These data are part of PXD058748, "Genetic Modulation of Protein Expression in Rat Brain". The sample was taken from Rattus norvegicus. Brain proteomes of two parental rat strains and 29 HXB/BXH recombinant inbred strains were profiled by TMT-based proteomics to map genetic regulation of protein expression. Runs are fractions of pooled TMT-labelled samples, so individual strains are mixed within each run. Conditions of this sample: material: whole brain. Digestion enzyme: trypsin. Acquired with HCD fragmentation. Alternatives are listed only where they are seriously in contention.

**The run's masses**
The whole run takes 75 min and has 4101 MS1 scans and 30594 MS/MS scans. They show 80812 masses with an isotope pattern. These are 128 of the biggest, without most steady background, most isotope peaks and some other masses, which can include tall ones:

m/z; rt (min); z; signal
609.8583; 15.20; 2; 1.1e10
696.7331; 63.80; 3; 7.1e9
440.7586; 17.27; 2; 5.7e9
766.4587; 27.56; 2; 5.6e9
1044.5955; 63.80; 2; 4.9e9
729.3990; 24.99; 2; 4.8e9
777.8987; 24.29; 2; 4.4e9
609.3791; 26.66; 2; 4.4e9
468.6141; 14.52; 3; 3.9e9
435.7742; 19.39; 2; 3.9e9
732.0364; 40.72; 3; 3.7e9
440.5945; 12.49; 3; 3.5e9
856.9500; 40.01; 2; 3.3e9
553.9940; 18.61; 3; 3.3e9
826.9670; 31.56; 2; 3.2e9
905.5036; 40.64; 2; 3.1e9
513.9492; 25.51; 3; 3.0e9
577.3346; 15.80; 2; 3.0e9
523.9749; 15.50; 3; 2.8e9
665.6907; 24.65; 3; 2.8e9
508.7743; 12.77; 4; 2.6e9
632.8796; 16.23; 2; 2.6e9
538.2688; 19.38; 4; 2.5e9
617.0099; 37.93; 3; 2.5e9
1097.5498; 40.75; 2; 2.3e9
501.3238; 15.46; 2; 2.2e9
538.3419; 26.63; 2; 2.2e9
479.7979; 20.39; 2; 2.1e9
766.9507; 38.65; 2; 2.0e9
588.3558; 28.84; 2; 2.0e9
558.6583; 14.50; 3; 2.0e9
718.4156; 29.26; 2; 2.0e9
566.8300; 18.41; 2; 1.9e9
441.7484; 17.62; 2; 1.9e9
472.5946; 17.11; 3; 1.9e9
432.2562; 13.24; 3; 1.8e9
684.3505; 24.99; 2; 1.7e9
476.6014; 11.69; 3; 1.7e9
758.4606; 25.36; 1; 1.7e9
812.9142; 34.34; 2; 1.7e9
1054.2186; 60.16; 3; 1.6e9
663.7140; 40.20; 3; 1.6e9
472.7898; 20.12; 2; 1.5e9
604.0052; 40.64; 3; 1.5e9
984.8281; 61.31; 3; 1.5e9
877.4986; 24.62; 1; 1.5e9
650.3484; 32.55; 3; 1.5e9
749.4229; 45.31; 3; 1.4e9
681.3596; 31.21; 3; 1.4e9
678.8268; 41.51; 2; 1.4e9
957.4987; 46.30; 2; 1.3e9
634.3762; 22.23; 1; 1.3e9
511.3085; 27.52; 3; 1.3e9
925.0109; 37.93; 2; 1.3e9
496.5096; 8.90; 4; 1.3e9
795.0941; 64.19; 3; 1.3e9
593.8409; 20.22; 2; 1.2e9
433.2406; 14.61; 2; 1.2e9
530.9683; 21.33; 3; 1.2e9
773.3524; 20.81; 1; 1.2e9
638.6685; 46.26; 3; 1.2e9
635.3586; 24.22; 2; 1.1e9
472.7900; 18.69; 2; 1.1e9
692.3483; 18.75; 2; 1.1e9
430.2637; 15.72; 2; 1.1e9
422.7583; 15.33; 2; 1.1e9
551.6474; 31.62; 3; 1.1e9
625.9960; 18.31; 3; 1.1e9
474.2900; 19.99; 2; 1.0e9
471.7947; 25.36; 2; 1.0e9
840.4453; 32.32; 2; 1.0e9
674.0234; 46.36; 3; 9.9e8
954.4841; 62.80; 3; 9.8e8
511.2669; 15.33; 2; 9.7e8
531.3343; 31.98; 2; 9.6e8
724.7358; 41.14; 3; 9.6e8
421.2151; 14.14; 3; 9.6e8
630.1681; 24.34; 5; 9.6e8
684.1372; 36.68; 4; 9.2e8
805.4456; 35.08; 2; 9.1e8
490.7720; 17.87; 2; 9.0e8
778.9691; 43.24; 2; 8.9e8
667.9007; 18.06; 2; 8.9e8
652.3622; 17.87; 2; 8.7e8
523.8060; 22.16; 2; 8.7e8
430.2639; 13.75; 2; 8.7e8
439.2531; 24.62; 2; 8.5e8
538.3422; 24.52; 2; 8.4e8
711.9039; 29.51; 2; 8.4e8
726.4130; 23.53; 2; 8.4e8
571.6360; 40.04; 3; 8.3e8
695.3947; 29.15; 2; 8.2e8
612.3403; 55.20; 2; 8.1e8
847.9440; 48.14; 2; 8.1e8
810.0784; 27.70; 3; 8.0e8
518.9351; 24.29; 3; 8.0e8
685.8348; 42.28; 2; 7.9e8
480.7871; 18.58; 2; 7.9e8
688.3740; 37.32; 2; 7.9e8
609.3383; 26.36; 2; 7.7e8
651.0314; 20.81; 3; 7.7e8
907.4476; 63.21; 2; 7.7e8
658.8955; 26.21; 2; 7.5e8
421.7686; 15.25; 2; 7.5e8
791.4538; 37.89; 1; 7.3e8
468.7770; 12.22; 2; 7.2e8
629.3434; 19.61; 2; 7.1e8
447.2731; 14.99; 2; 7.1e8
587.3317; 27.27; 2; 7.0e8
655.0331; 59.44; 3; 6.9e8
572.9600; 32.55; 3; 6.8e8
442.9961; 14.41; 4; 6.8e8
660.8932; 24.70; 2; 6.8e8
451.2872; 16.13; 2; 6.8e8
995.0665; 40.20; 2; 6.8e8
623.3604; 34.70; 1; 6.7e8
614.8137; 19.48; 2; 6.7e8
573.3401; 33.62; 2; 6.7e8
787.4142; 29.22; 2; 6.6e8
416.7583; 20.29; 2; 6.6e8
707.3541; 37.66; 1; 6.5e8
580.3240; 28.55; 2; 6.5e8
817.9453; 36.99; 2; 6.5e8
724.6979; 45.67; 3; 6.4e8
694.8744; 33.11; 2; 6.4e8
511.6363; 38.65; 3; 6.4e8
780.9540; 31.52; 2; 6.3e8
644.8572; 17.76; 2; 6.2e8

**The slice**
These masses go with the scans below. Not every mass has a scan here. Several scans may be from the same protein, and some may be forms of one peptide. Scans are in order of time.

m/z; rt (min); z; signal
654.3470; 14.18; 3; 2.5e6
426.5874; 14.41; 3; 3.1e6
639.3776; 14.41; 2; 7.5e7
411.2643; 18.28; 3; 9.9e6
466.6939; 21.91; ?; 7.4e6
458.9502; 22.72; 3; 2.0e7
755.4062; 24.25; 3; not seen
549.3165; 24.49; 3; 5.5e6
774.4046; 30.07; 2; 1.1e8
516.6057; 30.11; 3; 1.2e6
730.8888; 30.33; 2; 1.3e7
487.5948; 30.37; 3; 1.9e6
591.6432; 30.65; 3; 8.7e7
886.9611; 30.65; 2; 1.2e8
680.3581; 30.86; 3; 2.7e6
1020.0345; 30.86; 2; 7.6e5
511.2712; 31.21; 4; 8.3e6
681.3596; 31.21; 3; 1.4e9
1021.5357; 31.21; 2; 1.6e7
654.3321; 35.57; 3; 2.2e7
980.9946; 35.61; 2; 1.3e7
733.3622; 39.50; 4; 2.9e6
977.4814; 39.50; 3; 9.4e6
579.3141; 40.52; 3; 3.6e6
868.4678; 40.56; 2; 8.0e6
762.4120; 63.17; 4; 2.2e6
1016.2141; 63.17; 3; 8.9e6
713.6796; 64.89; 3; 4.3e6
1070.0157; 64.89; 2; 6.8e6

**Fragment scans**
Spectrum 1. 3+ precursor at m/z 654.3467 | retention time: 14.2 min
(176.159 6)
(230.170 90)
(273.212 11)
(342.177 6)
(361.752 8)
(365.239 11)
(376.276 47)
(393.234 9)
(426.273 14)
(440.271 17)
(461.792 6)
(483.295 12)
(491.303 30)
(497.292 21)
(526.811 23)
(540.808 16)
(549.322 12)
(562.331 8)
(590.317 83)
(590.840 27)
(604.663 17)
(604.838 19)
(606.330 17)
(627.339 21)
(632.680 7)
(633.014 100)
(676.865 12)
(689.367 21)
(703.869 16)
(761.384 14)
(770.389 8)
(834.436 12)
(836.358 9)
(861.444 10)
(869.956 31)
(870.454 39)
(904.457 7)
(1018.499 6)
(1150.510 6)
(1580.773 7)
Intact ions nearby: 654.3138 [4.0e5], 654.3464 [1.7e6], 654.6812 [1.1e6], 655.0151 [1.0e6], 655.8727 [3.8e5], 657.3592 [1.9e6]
Best hit: (tmt)-YK(tmt)ENSQM(ox)DDK(tmt) (confidence 99%)
Protein: Vacuolar protein sorting-associated protein 35 (Vps35, A0A8I6AI89)
Peak assignments: {"230.170": "tag ion", "365.239": "a1", "376.276": "y1", "393.234": "b1", "440.271": "b3++", "491.303": "y2", "497.292": "b4++", "540.808": "b5++", "604.838": "b6++", "606.330": "y3", "633.014": "parent-CH4SO+++", "689.367": "y4-CH4SO", "904.457": "y6-CH4SO", "1018.499": "y7-CH4SO"}

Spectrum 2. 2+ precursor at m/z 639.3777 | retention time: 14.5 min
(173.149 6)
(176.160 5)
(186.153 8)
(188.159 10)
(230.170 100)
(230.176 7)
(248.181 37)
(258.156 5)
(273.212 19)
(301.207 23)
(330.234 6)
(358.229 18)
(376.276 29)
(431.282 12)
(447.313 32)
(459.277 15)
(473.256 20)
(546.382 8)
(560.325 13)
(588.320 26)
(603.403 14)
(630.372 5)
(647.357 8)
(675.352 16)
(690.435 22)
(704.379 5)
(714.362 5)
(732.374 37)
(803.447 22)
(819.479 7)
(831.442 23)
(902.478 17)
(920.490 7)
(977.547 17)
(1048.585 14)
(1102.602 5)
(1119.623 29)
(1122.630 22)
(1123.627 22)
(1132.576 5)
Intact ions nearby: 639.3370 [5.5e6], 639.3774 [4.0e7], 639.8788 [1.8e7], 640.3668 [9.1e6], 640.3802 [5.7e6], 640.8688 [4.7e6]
Best hit: (tmt)-AGTESGVAK(tmt) (confidence 99%)
Protein: Solute carrier family 12 member 2 (Slc12a2, E9PTX9)
Peak assignments: {"230.170": "tag ion", "273.212": "a1", "301.207": "b1", "330.234": "a2", "358.229": "b2", "376.276": "y1", "431.282": "a3", "447.313": "y2", "459.277": "b3", "546.382": "y3", "560.325": "a4", "588.320": "b4", "603.403": "y4", "630.372": "parent-H2O++", "647.357": "a5", "675.352": "b5", "690.435": "y5", "704.379": "a6", "714.362": "b6-H2O", "732.374": "b6", "803.447": "a7", "819.479": "y6", "831.442": "b7", "902.478": "b8", "977.547": "y8"}

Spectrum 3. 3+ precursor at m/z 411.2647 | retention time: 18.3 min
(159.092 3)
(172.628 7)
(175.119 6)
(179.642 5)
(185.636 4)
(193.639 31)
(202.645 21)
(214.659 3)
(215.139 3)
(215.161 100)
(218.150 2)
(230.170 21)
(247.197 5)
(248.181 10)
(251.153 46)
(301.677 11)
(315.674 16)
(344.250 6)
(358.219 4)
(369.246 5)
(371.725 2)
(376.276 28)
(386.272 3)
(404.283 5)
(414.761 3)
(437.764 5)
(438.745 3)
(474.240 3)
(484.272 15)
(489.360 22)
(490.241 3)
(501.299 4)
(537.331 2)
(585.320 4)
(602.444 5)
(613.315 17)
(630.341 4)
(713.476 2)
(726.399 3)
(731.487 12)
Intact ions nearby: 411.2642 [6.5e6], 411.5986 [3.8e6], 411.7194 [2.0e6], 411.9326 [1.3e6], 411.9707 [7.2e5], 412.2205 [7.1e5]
Best hit: (tmt)-AQNSLIK(tmt) (confidence 50%)
Protein: Erythrocyte membrane protein band 4.1-like 3 (Epb41l3, A0A8I6AUN0), if the peptide is right
Peak assignments: {"230.170": "tag ion", "376.276": "y1", "489.360": "y2", "602.444": "y3", "613.315": "b4-NH3", "630.341": "b4", "726.399": "b5-NH3"}

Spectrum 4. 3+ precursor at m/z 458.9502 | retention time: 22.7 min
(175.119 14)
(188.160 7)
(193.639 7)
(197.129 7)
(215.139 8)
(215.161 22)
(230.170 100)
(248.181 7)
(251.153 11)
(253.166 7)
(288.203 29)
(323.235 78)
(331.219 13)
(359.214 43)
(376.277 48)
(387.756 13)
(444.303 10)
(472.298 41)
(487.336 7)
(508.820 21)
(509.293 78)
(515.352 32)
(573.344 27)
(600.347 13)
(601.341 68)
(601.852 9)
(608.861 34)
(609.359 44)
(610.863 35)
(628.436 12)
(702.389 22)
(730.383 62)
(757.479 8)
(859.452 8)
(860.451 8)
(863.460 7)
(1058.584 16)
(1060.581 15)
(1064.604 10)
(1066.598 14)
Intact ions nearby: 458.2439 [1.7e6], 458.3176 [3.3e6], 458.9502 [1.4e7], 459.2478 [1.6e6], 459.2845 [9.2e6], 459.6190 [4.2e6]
Best hit: (tmt)-ELEELRK(tmt) (confidence 45%) or (tmt)-ELEEIRK(tmt) (confidence 30%)
Protein: Gamma-tubulin complex component (Tubgcp2, A6HXD6), if the peptide is right
Peak assignments, assuming the first: {"230.170": "tag ion", "323.235": "y3++", "331.219": "a1", "359.214": "b1", "376.277": "y1", "387.756": "y4++", "444.303": "a2", "472.298": "b2", "508.820": "y6++", "515.352": "y2-NH3", "573.344": "a3", "601.341": "b3", "628.436": "y3-NH3", "702.389": "a4", "730.383": "b4", "757.479": "y4-NH3"}

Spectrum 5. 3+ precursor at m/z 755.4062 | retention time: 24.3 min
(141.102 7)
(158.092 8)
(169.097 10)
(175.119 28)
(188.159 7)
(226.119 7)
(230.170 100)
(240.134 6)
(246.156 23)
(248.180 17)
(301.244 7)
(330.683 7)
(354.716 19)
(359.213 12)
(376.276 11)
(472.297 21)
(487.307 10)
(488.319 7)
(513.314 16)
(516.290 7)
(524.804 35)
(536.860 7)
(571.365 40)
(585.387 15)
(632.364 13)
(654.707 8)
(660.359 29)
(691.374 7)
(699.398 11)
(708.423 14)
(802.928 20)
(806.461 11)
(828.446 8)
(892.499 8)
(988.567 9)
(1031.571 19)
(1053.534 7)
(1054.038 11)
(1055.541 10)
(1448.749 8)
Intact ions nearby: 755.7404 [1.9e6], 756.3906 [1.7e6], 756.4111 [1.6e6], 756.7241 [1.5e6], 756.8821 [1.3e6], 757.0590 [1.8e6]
Best hit: (ac)-MEK(tmt)PAASTEPQGPRPALGR (confidence 90%)
Protein: StAR-related lipid transfer domain containing 10 (Stard10, Q5BJN1)
Peak assignments: {"158.092": "y1-NH3", "175.119": "y1", "230.170": "tag ion", "240.134": "PAA internal", "330.683": "b3++", "513.314": "y5", "516.290": "y10-NH3++", "524.804": "y10++", "632.364": "a3", "654.707": "y17+++", "660.359": "b3", "802.928": "y16++", "806.461": "y8-NH3", "828.446": "b5", "1031.571": "y10-NH3"}

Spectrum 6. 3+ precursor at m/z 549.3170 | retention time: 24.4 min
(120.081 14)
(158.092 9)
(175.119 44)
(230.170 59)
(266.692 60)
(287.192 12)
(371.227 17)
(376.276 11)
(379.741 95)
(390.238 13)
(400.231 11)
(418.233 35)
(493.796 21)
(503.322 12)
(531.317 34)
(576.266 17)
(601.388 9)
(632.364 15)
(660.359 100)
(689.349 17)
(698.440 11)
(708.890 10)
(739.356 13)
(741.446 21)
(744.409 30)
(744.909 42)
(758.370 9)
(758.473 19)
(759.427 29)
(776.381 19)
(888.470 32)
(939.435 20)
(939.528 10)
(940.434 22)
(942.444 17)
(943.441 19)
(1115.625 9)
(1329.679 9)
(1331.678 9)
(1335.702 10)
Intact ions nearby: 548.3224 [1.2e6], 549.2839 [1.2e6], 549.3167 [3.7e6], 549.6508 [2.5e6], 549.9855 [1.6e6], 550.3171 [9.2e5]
Best hit: (tmt)-GMIEVEPEK(tmt)R (confidence 99%)
Protein: Serine/threonine-protein kinase BRSK1 (Brsk1, B2DD29)
Peak assignments: {"158.092": "y1-NH3", "175.119": "y1", "230.170": "tag ion", "266.692": "y2++", "287.192": "b1", "371.227": "y4-NH3++", "379.741": "y4++", "390.238": "a2", "418.233": "b2", "493.796": "y6++", "503.322": "a3", "531.317": "b3", "632.364": "a4", "660.359": "b4", "741.446": "y4-NH3", "758.473": "y4", "759.427": "b5", "888.470": "b6", "1115.625": "y7"}

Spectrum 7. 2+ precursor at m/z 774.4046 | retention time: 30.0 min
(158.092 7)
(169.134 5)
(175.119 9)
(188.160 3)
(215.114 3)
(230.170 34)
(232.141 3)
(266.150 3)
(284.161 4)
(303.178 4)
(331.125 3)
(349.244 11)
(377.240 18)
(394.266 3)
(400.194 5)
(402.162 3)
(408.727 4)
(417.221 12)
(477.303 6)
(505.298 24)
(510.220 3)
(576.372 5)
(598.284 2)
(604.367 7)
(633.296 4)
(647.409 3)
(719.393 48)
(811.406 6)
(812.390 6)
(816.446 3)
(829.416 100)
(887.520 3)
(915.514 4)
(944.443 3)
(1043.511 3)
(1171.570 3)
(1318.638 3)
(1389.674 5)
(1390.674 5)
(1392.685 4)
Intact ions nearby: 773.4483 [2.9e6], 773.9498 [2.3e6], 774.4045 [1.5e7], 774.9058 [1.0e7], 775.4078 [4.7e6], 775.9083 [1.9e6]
Best hit: (tmt)-FQVDPVSENAGR (confidence 99%)
Protein: Solute carrier family 12 member 2 (Slc12a2, E9PTX9)
Peak assignments: {"158.092": "y1-NH3", "175.119": "y1", "215.114": "y2-NH3", "230.170": "tag ion", "232.141": "y2", "266.150": "PVS-H2O internal", "284.161": "PVS internal", "303.178": "y3", "331.125": "SEN internal", "349.244": "a1", "377.240": "b1", "400.194": "y4-NH3", "402.162": "SENA internal", "417.221": "y4", "477.303": "a2", "505.298": "b2", "576.372": "a3", "598.284": "PVSENA internal", "604.367": "b3", "633.296": "y6", "719.393": "b4", "811.406": "y8-H2O", "812.390": "y8-NH3", "816.446": "b5", "829.416": "y8", "887.520": "a6", "915.514": "b6", "944.443": "y9", "1043.511": "y10", "1171.570": "y11"}

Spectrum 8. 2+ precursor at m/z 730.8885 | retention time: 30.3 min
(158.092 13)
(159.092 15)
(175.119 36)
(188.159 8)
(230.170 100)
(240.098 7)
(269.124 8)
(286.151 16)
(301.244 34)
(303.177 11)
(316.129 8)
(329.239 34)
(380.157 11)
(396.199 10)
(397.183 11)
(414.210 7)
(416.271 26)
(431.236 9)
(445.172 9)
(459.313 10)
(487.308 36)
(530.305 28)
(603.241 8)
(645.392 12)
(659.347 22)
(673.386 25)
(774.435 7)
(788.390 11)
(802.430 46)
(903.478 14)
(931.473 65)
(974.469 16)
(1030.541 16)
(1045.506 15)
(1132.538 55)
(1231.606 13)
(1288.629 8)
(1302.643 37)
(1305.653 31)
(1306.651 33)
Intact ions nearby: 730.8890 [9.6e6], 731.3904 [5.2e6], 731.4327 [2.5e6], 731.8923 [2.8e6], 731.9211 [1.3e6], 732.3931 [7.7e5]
Best hit: (tmt)-VSAWEEVQQR (confidence 99%)
Protein: Brefeldin A-inhibited guanine nucleotide-exchange protein 1 (Arfgef1, D4A631)
Peak assignments: {"158.092": "y1-NH3", "159.092": "Imm-W", "175.119": "y1", "230.170": "tag ion", "286.151": "y2-NH3", "301.244": "a1", "303.177": "y2", "316.129": "WE internal", "329.239": "b1", "414.210": "y3-NH3", "416.271": "b2", "431.236": "y3", "445.172": "WEE internal", "459.313": "a3", "487.308": "b3", "530.305": "y4", "645.392": "a4", "659.347": "y5", "673.386": "b4", "774.435": "a5", "788.390": "y6", "802.430": "b5", "903.478": "a6", "931.473": "b6", "974.469": "y7", "1030.541": "b7", "1045.506": "y8", "1132.538": "y9"}

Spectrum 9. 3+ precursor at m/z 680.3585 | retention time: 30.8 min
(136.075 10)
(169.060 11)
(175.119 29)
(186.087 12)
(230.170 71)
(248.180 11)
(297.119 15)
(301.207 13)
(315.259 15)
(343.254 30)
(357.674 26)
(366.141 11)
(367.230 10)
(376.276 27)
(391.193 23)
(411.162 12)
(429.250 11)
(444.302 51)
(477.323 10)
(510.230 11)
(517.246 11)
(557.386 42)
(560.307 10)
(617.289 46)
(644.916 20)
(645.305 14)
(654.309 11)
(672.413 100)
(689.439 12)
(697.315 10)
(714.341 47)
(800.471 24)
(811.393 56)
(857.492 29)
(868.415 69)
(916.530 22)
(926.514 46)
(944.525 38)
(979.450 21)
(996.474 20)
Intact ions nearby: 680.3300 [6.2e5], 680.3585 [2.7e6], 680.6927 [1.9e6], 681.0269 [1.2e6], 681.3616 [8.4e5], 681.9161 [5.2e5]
Best hit: (tmt)-LTLDQGSVQGPPPESER (confidence 99%)
Protein: Gamma-tubulin complex component (Tubgcp2, A6HXD6)
Peak assignments: {"175.119": "y1", "186.087": "QG internal", "230.170": "tag ion", "315.259": "a1", "343.254": "b1", "357.674": "y6++", "391.193": "y3", "444.302": "b2", "557.386": "b3", "617.289": "y5", "672.413": "b4", "697.315": "y6-NH3", "714.341": "y6", "800.471": "b5", "811.393": "y7", "857.492": "b6", "868.415": "y8", "916.530": "a7", "926.514": "b7-H2O", "944.525": "b7", "979.450": "y9-NH3", "996.474": "y9"}

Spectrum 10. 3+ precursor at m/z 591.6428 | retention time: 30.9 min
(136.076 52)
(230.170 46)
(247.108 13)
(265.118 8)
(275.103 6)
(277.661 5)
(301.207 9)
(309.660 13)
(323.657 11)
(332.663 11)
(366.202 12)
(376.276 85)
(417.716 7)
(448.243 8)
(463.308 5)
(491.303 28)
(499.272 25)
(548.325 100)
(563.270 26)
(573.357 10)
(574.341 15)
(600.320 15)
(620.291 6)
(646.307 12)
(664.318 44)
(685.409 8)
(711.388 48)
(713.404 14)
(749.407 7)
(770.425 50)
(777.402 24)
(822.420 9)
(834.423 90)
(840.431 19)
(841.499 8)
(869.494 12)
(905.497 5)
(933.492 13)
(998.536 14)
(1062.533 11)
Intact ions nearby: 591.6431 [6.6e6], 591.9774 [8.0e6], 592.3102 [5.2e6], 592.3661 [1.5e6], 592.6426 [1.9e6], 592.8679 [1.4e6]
Best hit: (tmt)-AM(ox)DTLGVEYGDK(tmt) (confidence 99%)
Protein: Guanine nucleotide-binding protein G(o) subunit alpha (Gnao1, P59215)
Peak assignments: {"136.076": "Imm-Y", "230.170": "tag ion", "301.207": "b1", "376.276": "y1", "448.243": "b2", "491.303": "y2", "499.272": "b3-CH4SO", "548.325": "y3", "563.270": "b3", "600.320": "b4-CH4SO", "646.307": "b4-H2O", "664.318": "b4", "711.388": "y4", "713.404": "b5-CH4SO", "749.407": "a5", "770.425": "b6-CH4SO", "777.402": "b5", "822.420": "y5-H2O", "834.423": "b6", "840.431": "y5", "869.494": "b7-CH4SO", "905.497": "a7", "933.492": "b7", "998.536": "b8-CH4SO", "1062.533": "b8"}

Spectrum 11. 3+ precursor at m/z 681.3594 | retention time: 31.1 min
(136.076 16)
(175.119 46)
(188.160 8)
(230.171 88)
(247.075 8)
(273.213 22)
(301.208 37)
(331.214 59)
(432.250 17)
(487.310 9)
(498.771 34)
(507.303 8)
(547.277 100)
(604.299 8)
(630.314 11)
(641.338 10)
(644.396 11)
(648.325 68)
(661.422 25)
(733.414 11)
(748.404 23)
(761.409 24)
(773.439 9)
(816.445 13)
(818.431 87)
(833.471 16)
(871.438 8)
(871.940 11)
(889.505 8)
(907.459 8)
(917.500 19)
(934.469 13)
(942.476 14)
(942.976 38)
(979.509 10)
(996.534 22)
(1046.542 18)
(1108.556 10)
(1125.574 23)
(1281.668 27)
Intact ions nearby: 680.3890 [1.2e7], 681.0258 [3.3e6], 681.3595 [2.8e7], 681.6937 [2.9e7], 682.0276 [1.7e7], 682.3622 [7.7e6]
Best hit: (tmt)-AMDTLGVEYGDK(tmt)ER (confidence 99%)
Protein: Guanine nucleotide-binding protein G(o) subunit alpha (Gnao1, P59215)
Peak assignments: {"136.076": "Imm-Y", "175.119": "y1", "230.171": "tag ion", "247.075": "MD internal", "273.213": "a1", "301.208": "b1", "331.214": "y3++", "432.250": "b2", "487.310": "K(tmt)E internal", "498.771": "y6++", "547.277": "b3", "630.314": "b4-H2O", "641.338": "y9++", "644.396": "y3-NH3", "648.325": "b4", "661.422": "y3", "733.414": "a5", "748.404": "y11++", "761.409": "b5", "816.445": "y5-NH3", "818.431": "b6", "833.471": "y5", "871.438": "y13++", "871.940": "y13++ isotope", "889.505": "a7", "917.500": "b7", "979.509": "y6-NH3", "996.534": "y6", "1046.542": "b8", "1108.556": "y7-NH3", "1125.574": "y7", "1281.668": "y9"}

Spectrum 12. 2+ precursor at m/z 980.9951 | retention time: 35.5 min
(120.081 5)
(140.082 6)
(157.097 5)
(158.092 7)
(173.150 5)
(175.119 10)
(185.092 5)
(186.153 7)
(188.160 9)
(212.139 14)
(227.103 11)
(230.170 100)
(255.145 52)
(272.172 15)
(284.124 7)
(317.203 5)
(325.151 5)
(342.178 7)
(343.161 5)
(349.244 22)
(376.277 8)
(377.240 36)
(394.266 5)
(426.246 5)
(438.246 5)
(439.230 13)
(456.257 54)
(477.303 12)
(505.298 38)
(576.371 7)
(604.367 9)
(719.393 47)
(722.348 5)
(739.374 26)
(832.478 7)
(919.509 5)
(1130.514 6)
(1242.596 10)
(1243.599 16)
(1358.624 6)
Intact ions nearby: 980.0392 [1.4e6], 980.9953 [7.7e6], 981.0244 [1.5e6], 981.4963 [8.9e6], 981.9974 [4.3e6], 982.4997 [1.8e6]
Best hit: (tmt)-FQVDISSSEGPEPSPR (confidence 99%)
Protein: Serine/threonine-protein kinase BRSK1 (Brsk1, B2DD29)
Peak assignments: {"120.081": "Imm-F", "157.097": "PS-CO internal", "158.092": "y1-NH3", "175.119": "y1", "185.092": "PS internal", "227.103": "PE internal", "230.170": "tag ion", "255.145": "y2-NH3", "272.172": "y2", "284.124": "EGP internal", "342.178": "y3-NH3", "343.161": "QVD internal", "349.244": "a1", "377.240": "b1", "438.246": "y4-H2O", "439.230": "y4-NH3", "456.257": "y4", "477.303": "a2", "505.298": "b2", "576.371": "a3", "604.367": "b3", "719.393": "b4", "722.348": "y7-NH3", "739.374": "y7", "832.478": "b5", "919.509": "b6", "1242.596": "y12"}

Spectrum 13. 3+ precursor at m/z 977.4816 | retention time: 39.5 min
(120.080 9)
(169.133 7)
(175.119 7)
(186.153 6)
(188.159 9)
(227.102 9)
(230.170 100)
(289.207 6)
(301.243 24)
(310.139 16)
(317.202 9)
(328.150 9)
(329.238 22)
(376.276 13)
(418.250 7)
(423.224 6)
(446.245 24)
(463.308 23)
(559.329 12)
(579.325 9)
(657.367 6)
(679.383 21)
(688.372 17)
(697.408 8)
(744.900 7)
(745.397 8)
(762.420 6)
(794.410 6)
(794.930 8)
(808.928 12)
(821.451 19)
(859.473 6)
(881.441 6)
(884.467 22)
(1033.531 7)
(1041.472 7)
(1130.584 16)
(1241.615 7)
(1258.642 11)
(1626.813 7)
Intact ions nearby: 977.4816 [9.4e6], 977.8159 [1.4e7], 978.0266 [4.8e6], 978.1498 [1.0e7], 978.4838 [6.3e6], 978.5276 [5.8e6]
Best hit: (tmt)-SEIEGRPETIFQLC(cam)C(cam)SDSESK(tmt) (confidence 99%)
Protein: TIAM Rac1 associated GEF 2 (Tiam2, D3ZMS5)
Peak assignments: {"120.080": "Imm-F", "230.170": "tag ion", "289.207": "a1", "310.139": "PET-H2O internal", "317.202": "b1", "328.150": "PET internal", "376.276": "y1", "418.250": "a2", "446.245": "b2", "463.308": "y2", "559.329": "b3", "679.383": "y4", "688.372": "b4", "744.900": "b11++", "745.397": "b5", "794.410": "y5", "808.928": "b12++", "881.441": "y6", "884.467": "b6-NH3", "1041.472": "y7"}
Apparently also in the isolation window: (tmt)-VPVGDQPPDIEYQIR, 2+, precursor 978.03. Ions: y1 175.119, y4 579.325, b5 697.408, y6 821.451, y8 1033.531, y9 1130.584, y10 1258.642, y14 1626.813

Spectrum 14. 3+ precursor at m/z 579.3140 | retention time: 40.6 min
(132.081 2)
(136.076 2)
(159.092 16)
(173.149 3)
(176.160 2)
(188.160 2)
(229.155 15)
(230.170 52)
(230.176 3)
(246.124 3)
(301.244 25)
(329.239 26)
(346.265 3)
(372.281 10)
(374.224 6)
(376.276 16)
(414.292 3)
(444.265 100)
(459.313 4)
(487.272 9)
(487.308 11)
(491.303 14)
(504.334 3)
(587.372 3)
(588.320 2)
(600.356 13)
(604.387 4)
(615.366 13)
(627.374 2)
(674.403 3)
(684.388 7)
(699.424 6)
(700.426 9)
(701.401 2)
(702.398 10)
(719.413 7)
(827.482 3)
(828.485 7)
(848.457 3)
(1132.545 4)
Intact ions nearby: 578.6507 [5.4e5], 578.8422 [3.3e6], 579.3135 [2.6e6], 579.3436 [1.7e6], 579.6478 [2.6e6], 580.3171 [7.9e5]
Best hit: (tmt)-SGLQSWEDIDK(tmt) (confidence 99%)
Protein: Tubulin-specific chaperone cofactor E-like protein (Tbcel, Q5PQJ7)
Peak assignments: {"159.092": "Imm-W", "230.170": "tag ion", "374.224": "b2", "376.276": "y1", "459.313": "a3", "487.308": "b3", "491.303": "y2", "587.372": "a4", "604.387": "y3", "615.366": "b4", "674.403": "a5", "684.388": "b5-H2O", "701.401": "y4-H2O", "702.398": "b5", "719.413": "y4", "848.457": "y5", "1132.545": "b8"}

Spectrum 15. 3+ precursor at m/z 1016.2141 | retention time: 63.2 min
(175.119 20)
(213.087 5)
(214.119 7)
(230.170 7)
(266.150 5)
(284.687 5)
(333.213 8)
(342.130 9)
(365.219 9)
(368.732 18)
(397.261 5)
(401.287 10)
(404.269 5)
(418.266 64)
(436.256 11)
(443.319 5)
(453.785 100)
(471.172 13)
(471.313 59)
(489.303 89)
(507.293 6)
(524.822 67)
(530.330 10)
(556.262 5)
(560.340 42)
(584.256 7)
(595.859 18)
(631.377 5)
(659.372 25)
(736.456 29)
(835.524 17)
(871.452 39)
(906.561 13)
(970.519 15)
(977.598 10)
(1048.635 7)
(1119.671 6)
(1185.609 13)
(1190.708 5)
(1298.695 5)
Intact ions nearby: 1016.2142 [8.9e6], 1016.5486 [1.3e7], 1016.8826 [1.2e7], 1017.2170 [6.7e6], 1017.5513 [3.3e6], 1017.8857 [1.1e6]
Best hit: (ac)-AK(tmt)PPAVAAAAAAAASEELSQVPDEELLR (confidence 99%)
Protein: Coiled-coil domain containing 85C (Ccdc85c, A0A8I5YBH3)
Peak assignments: {"175.119": "y1", "213.087": "PD internal", "214.119": "AAA internal", "230.170": "tag ion", "266.150": "PPA internal", "284.687": "b3++", "333.213": "b4++", "342.130": "PDE internal", "365.219": "PPAV internal", "368.732": "b5++", "401.287": "y3", "418.266": "b6++", "436.256": "PPAVA internal", "443.319": "a2", "453.785": "b7++", "471.172": "PDEE internal", "471.313": "b2", "489.303": "b8++", "507.293": "PPAVAA internal", "524.822": "b9++", "530.330": "y4", "560.340": "b10++", "584.256": "PDEEL internal", "595.859": "b11++", "631.377": "b12++", "659.372": "y5", "736.456": "b5", "835.524": "b6", "871.452": "y7", "906.561": "b7", "970.519": "y8", "977.598": "b8", "1048.635": "b9", "1119.671": "b10", "1185.609": "y10", "1190.708": "b11", "1298.695": "y11"}

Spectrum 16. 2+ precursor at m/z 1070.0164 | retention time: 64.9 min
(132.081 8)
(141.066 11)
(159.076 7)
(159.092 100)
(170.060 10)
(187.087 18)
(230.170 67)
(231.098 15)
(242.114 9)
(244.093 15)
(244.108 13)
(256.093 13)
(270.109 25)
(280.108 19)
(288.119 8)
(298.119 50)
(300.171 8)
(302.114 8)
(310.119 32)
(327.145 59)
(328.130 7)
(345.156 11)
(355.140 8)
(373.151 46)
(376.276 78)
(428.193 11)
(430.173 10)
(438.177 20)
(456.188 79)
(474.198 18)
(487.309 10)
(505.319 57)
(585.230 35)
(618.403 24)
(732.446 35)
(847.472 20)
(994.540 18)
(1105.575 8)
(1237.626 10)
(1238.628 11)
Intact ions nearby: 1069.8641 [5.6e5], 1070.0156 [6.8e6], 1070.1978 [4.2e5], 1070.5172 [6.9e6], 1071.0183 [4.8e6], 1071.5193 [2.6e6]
Best hit: (ac)-SWGTELWDQFDNLEK(tmt) (confidence 99%)
Protein: Formin-binding protein 1 (Fnbp1, Q8R511)
Peak assignments: {"141.066": "GT-H2O internal", "159.076": "GT internal", "159.092": "Imm-W", "230.170": "tag ion", "231.098": "TE internal", "244.093": "DQ internal", "244.108": "WG internal", "270.109": "GTE-H2O internal", "288.119": "GTE internal", "298.119": "b2-H2O", "300.171": "LW internal", "302.114": "WD internal", "345.156": "a3", "355.140": "b3-H2O", "373.151": "b3", "376.276": "y1", "430.173": "WDQ internal", "456.188": "b4-H2O", "474.198": "b4", "487.309": "y2-H2O", "505.319": "y2", "585.230": "b5-H2O", "618.403": "y3", "732.446": "y4", "847.472": "y5", "994.540": "y6", "1105.575": "y7-NH3", "1237.626": "y8", "1238.628": "y8 isotope"}

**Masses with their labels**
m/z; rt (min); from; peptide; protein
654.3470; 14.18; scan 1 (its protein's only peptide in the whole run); (tmt)-YK(tmt)ENSQM(ox)DDK(tmt); Vps35 (rests on one peptide)
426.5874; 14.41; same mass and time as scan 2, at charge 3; (tmt)-AGTESGVAK(tmt); Slc12a2
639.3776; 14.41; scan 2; (tmt)-AGTESGVAK(tmt); Slc12a2
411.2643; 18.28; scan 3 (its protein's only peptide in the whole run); (tmt)-AQNSLIK(tmt) (uncertain); Epb41l3, if the peptide is right (rests on one peptide)
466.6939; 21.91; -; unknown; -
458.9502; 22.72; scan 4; (tmt)-ELEELRK(tmt) (only a guess); Tubgcp2, if the peptide is right
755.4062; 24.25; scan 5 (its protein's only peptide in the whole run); (ac)-MEK(tmt)PAASTEPQGPRPALGR; Stard10 (rests on one peptide)
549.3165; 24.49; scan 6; (tmt)-GMIEVEPEK(tmt)R; Brsk1
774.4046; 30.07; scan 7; (tmt)-FQVDPVSENAGR; Slc12a2
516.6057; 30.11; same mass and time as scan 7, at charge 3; (tmt)-FQVDPVSENAGR; Slc12a2
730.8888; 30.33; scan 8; (tmt)-VSAWEEVQQR; Arfgef1
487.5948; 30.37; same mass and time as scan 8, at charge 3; (tmt)-VSAWEEVQQR; Arfgef1
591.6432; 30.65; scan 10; (tmt)-AM(ox)DTLGVEYGDK(tmt); Gnao1
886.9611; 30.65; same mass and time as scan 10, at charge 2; (tmt)-AM(ox)DTLGVEYGDK(tmt); Gnao1
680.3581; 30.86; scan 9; (tmt)-LTLDQGSVQGPPPESER; Tubgcp2
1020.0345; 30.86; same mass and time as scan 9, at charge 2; (tmt)-LTLDQGSVQGPPPESER; Tubgcp2
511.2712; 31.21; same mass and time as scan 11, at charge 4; (tmt)-AMDTLGVEYGDK(tmt)ER; Gnao1
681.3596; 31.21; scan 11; (tmt)-AMDTLGVEYGDK(tmt)ER; Gnao1
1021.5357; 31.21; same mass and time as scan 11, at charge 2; (tmt)-AMDTLGVEYGDK(tmt)ER; Gnao1
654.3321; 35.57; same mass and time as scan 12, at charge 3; (tmt)-FQVDISSSEGPEPSPR; Brsk1
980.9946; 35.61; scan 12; (tmt)-FQVDISSSEGPEPSPR; Brsk1
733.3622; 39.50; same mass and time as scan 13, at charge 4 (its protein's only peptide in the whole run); (tmt)-SEIEGRPETIFQLC(cam)C(cam)SDSESK(tmt); Tiam2 (rests on one peptide)
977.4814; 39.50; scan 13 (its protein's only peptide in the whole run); (tmt)-SEIEGRPETIFQLC(cam)C(cam)SDSESK(tmt); Tiam2 (rests on one peptide)
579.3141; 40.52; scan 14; (tmt)-SGLQSWEDIDK(tmt); Tbcel
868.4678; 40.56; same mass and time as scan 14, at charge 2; (tmt)-SGLQSWEDIDK(tmt); Tbcel
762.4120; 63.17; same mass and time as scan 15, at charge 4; (ac)-AK(tmt)PPAVAAAAAAAASEELSQVPDEELLR; Ccdc85c
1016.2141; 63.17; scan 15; (ac)-AK(tmt)PPAVAAAAAAAASEELSQVPDEELLR; Ccdc85c
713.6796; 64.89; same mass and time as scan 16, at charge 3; (ac)-SWGTELWDQFDNLEK(tmt); Fnbp1
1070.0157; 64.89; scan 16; (ac)-SWGTELWDQFDNLEK(tmt); Fnbp1

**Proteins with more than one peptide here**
- Scans 2 and 7: 2 peptides of Solute carrier family 12 member 2 (Slc12a2, E9PTX9). These scans cover residues 77-88 and 115-123 of its 1203 residues.
- Scans 6 and 12: 2 peptides of Serine/threonine-protein kinase BRSK1 (Brsk1, B2DD29). These scans cover residues 264-273 and 663-678 of its 778 residues.
- Scans 10 and 11: 2 peptides of Guanine nucleotide-binding protein G(o) subunit alpha (Gnao1, P59215). These scans cover residues 87-100 of its 354 residues.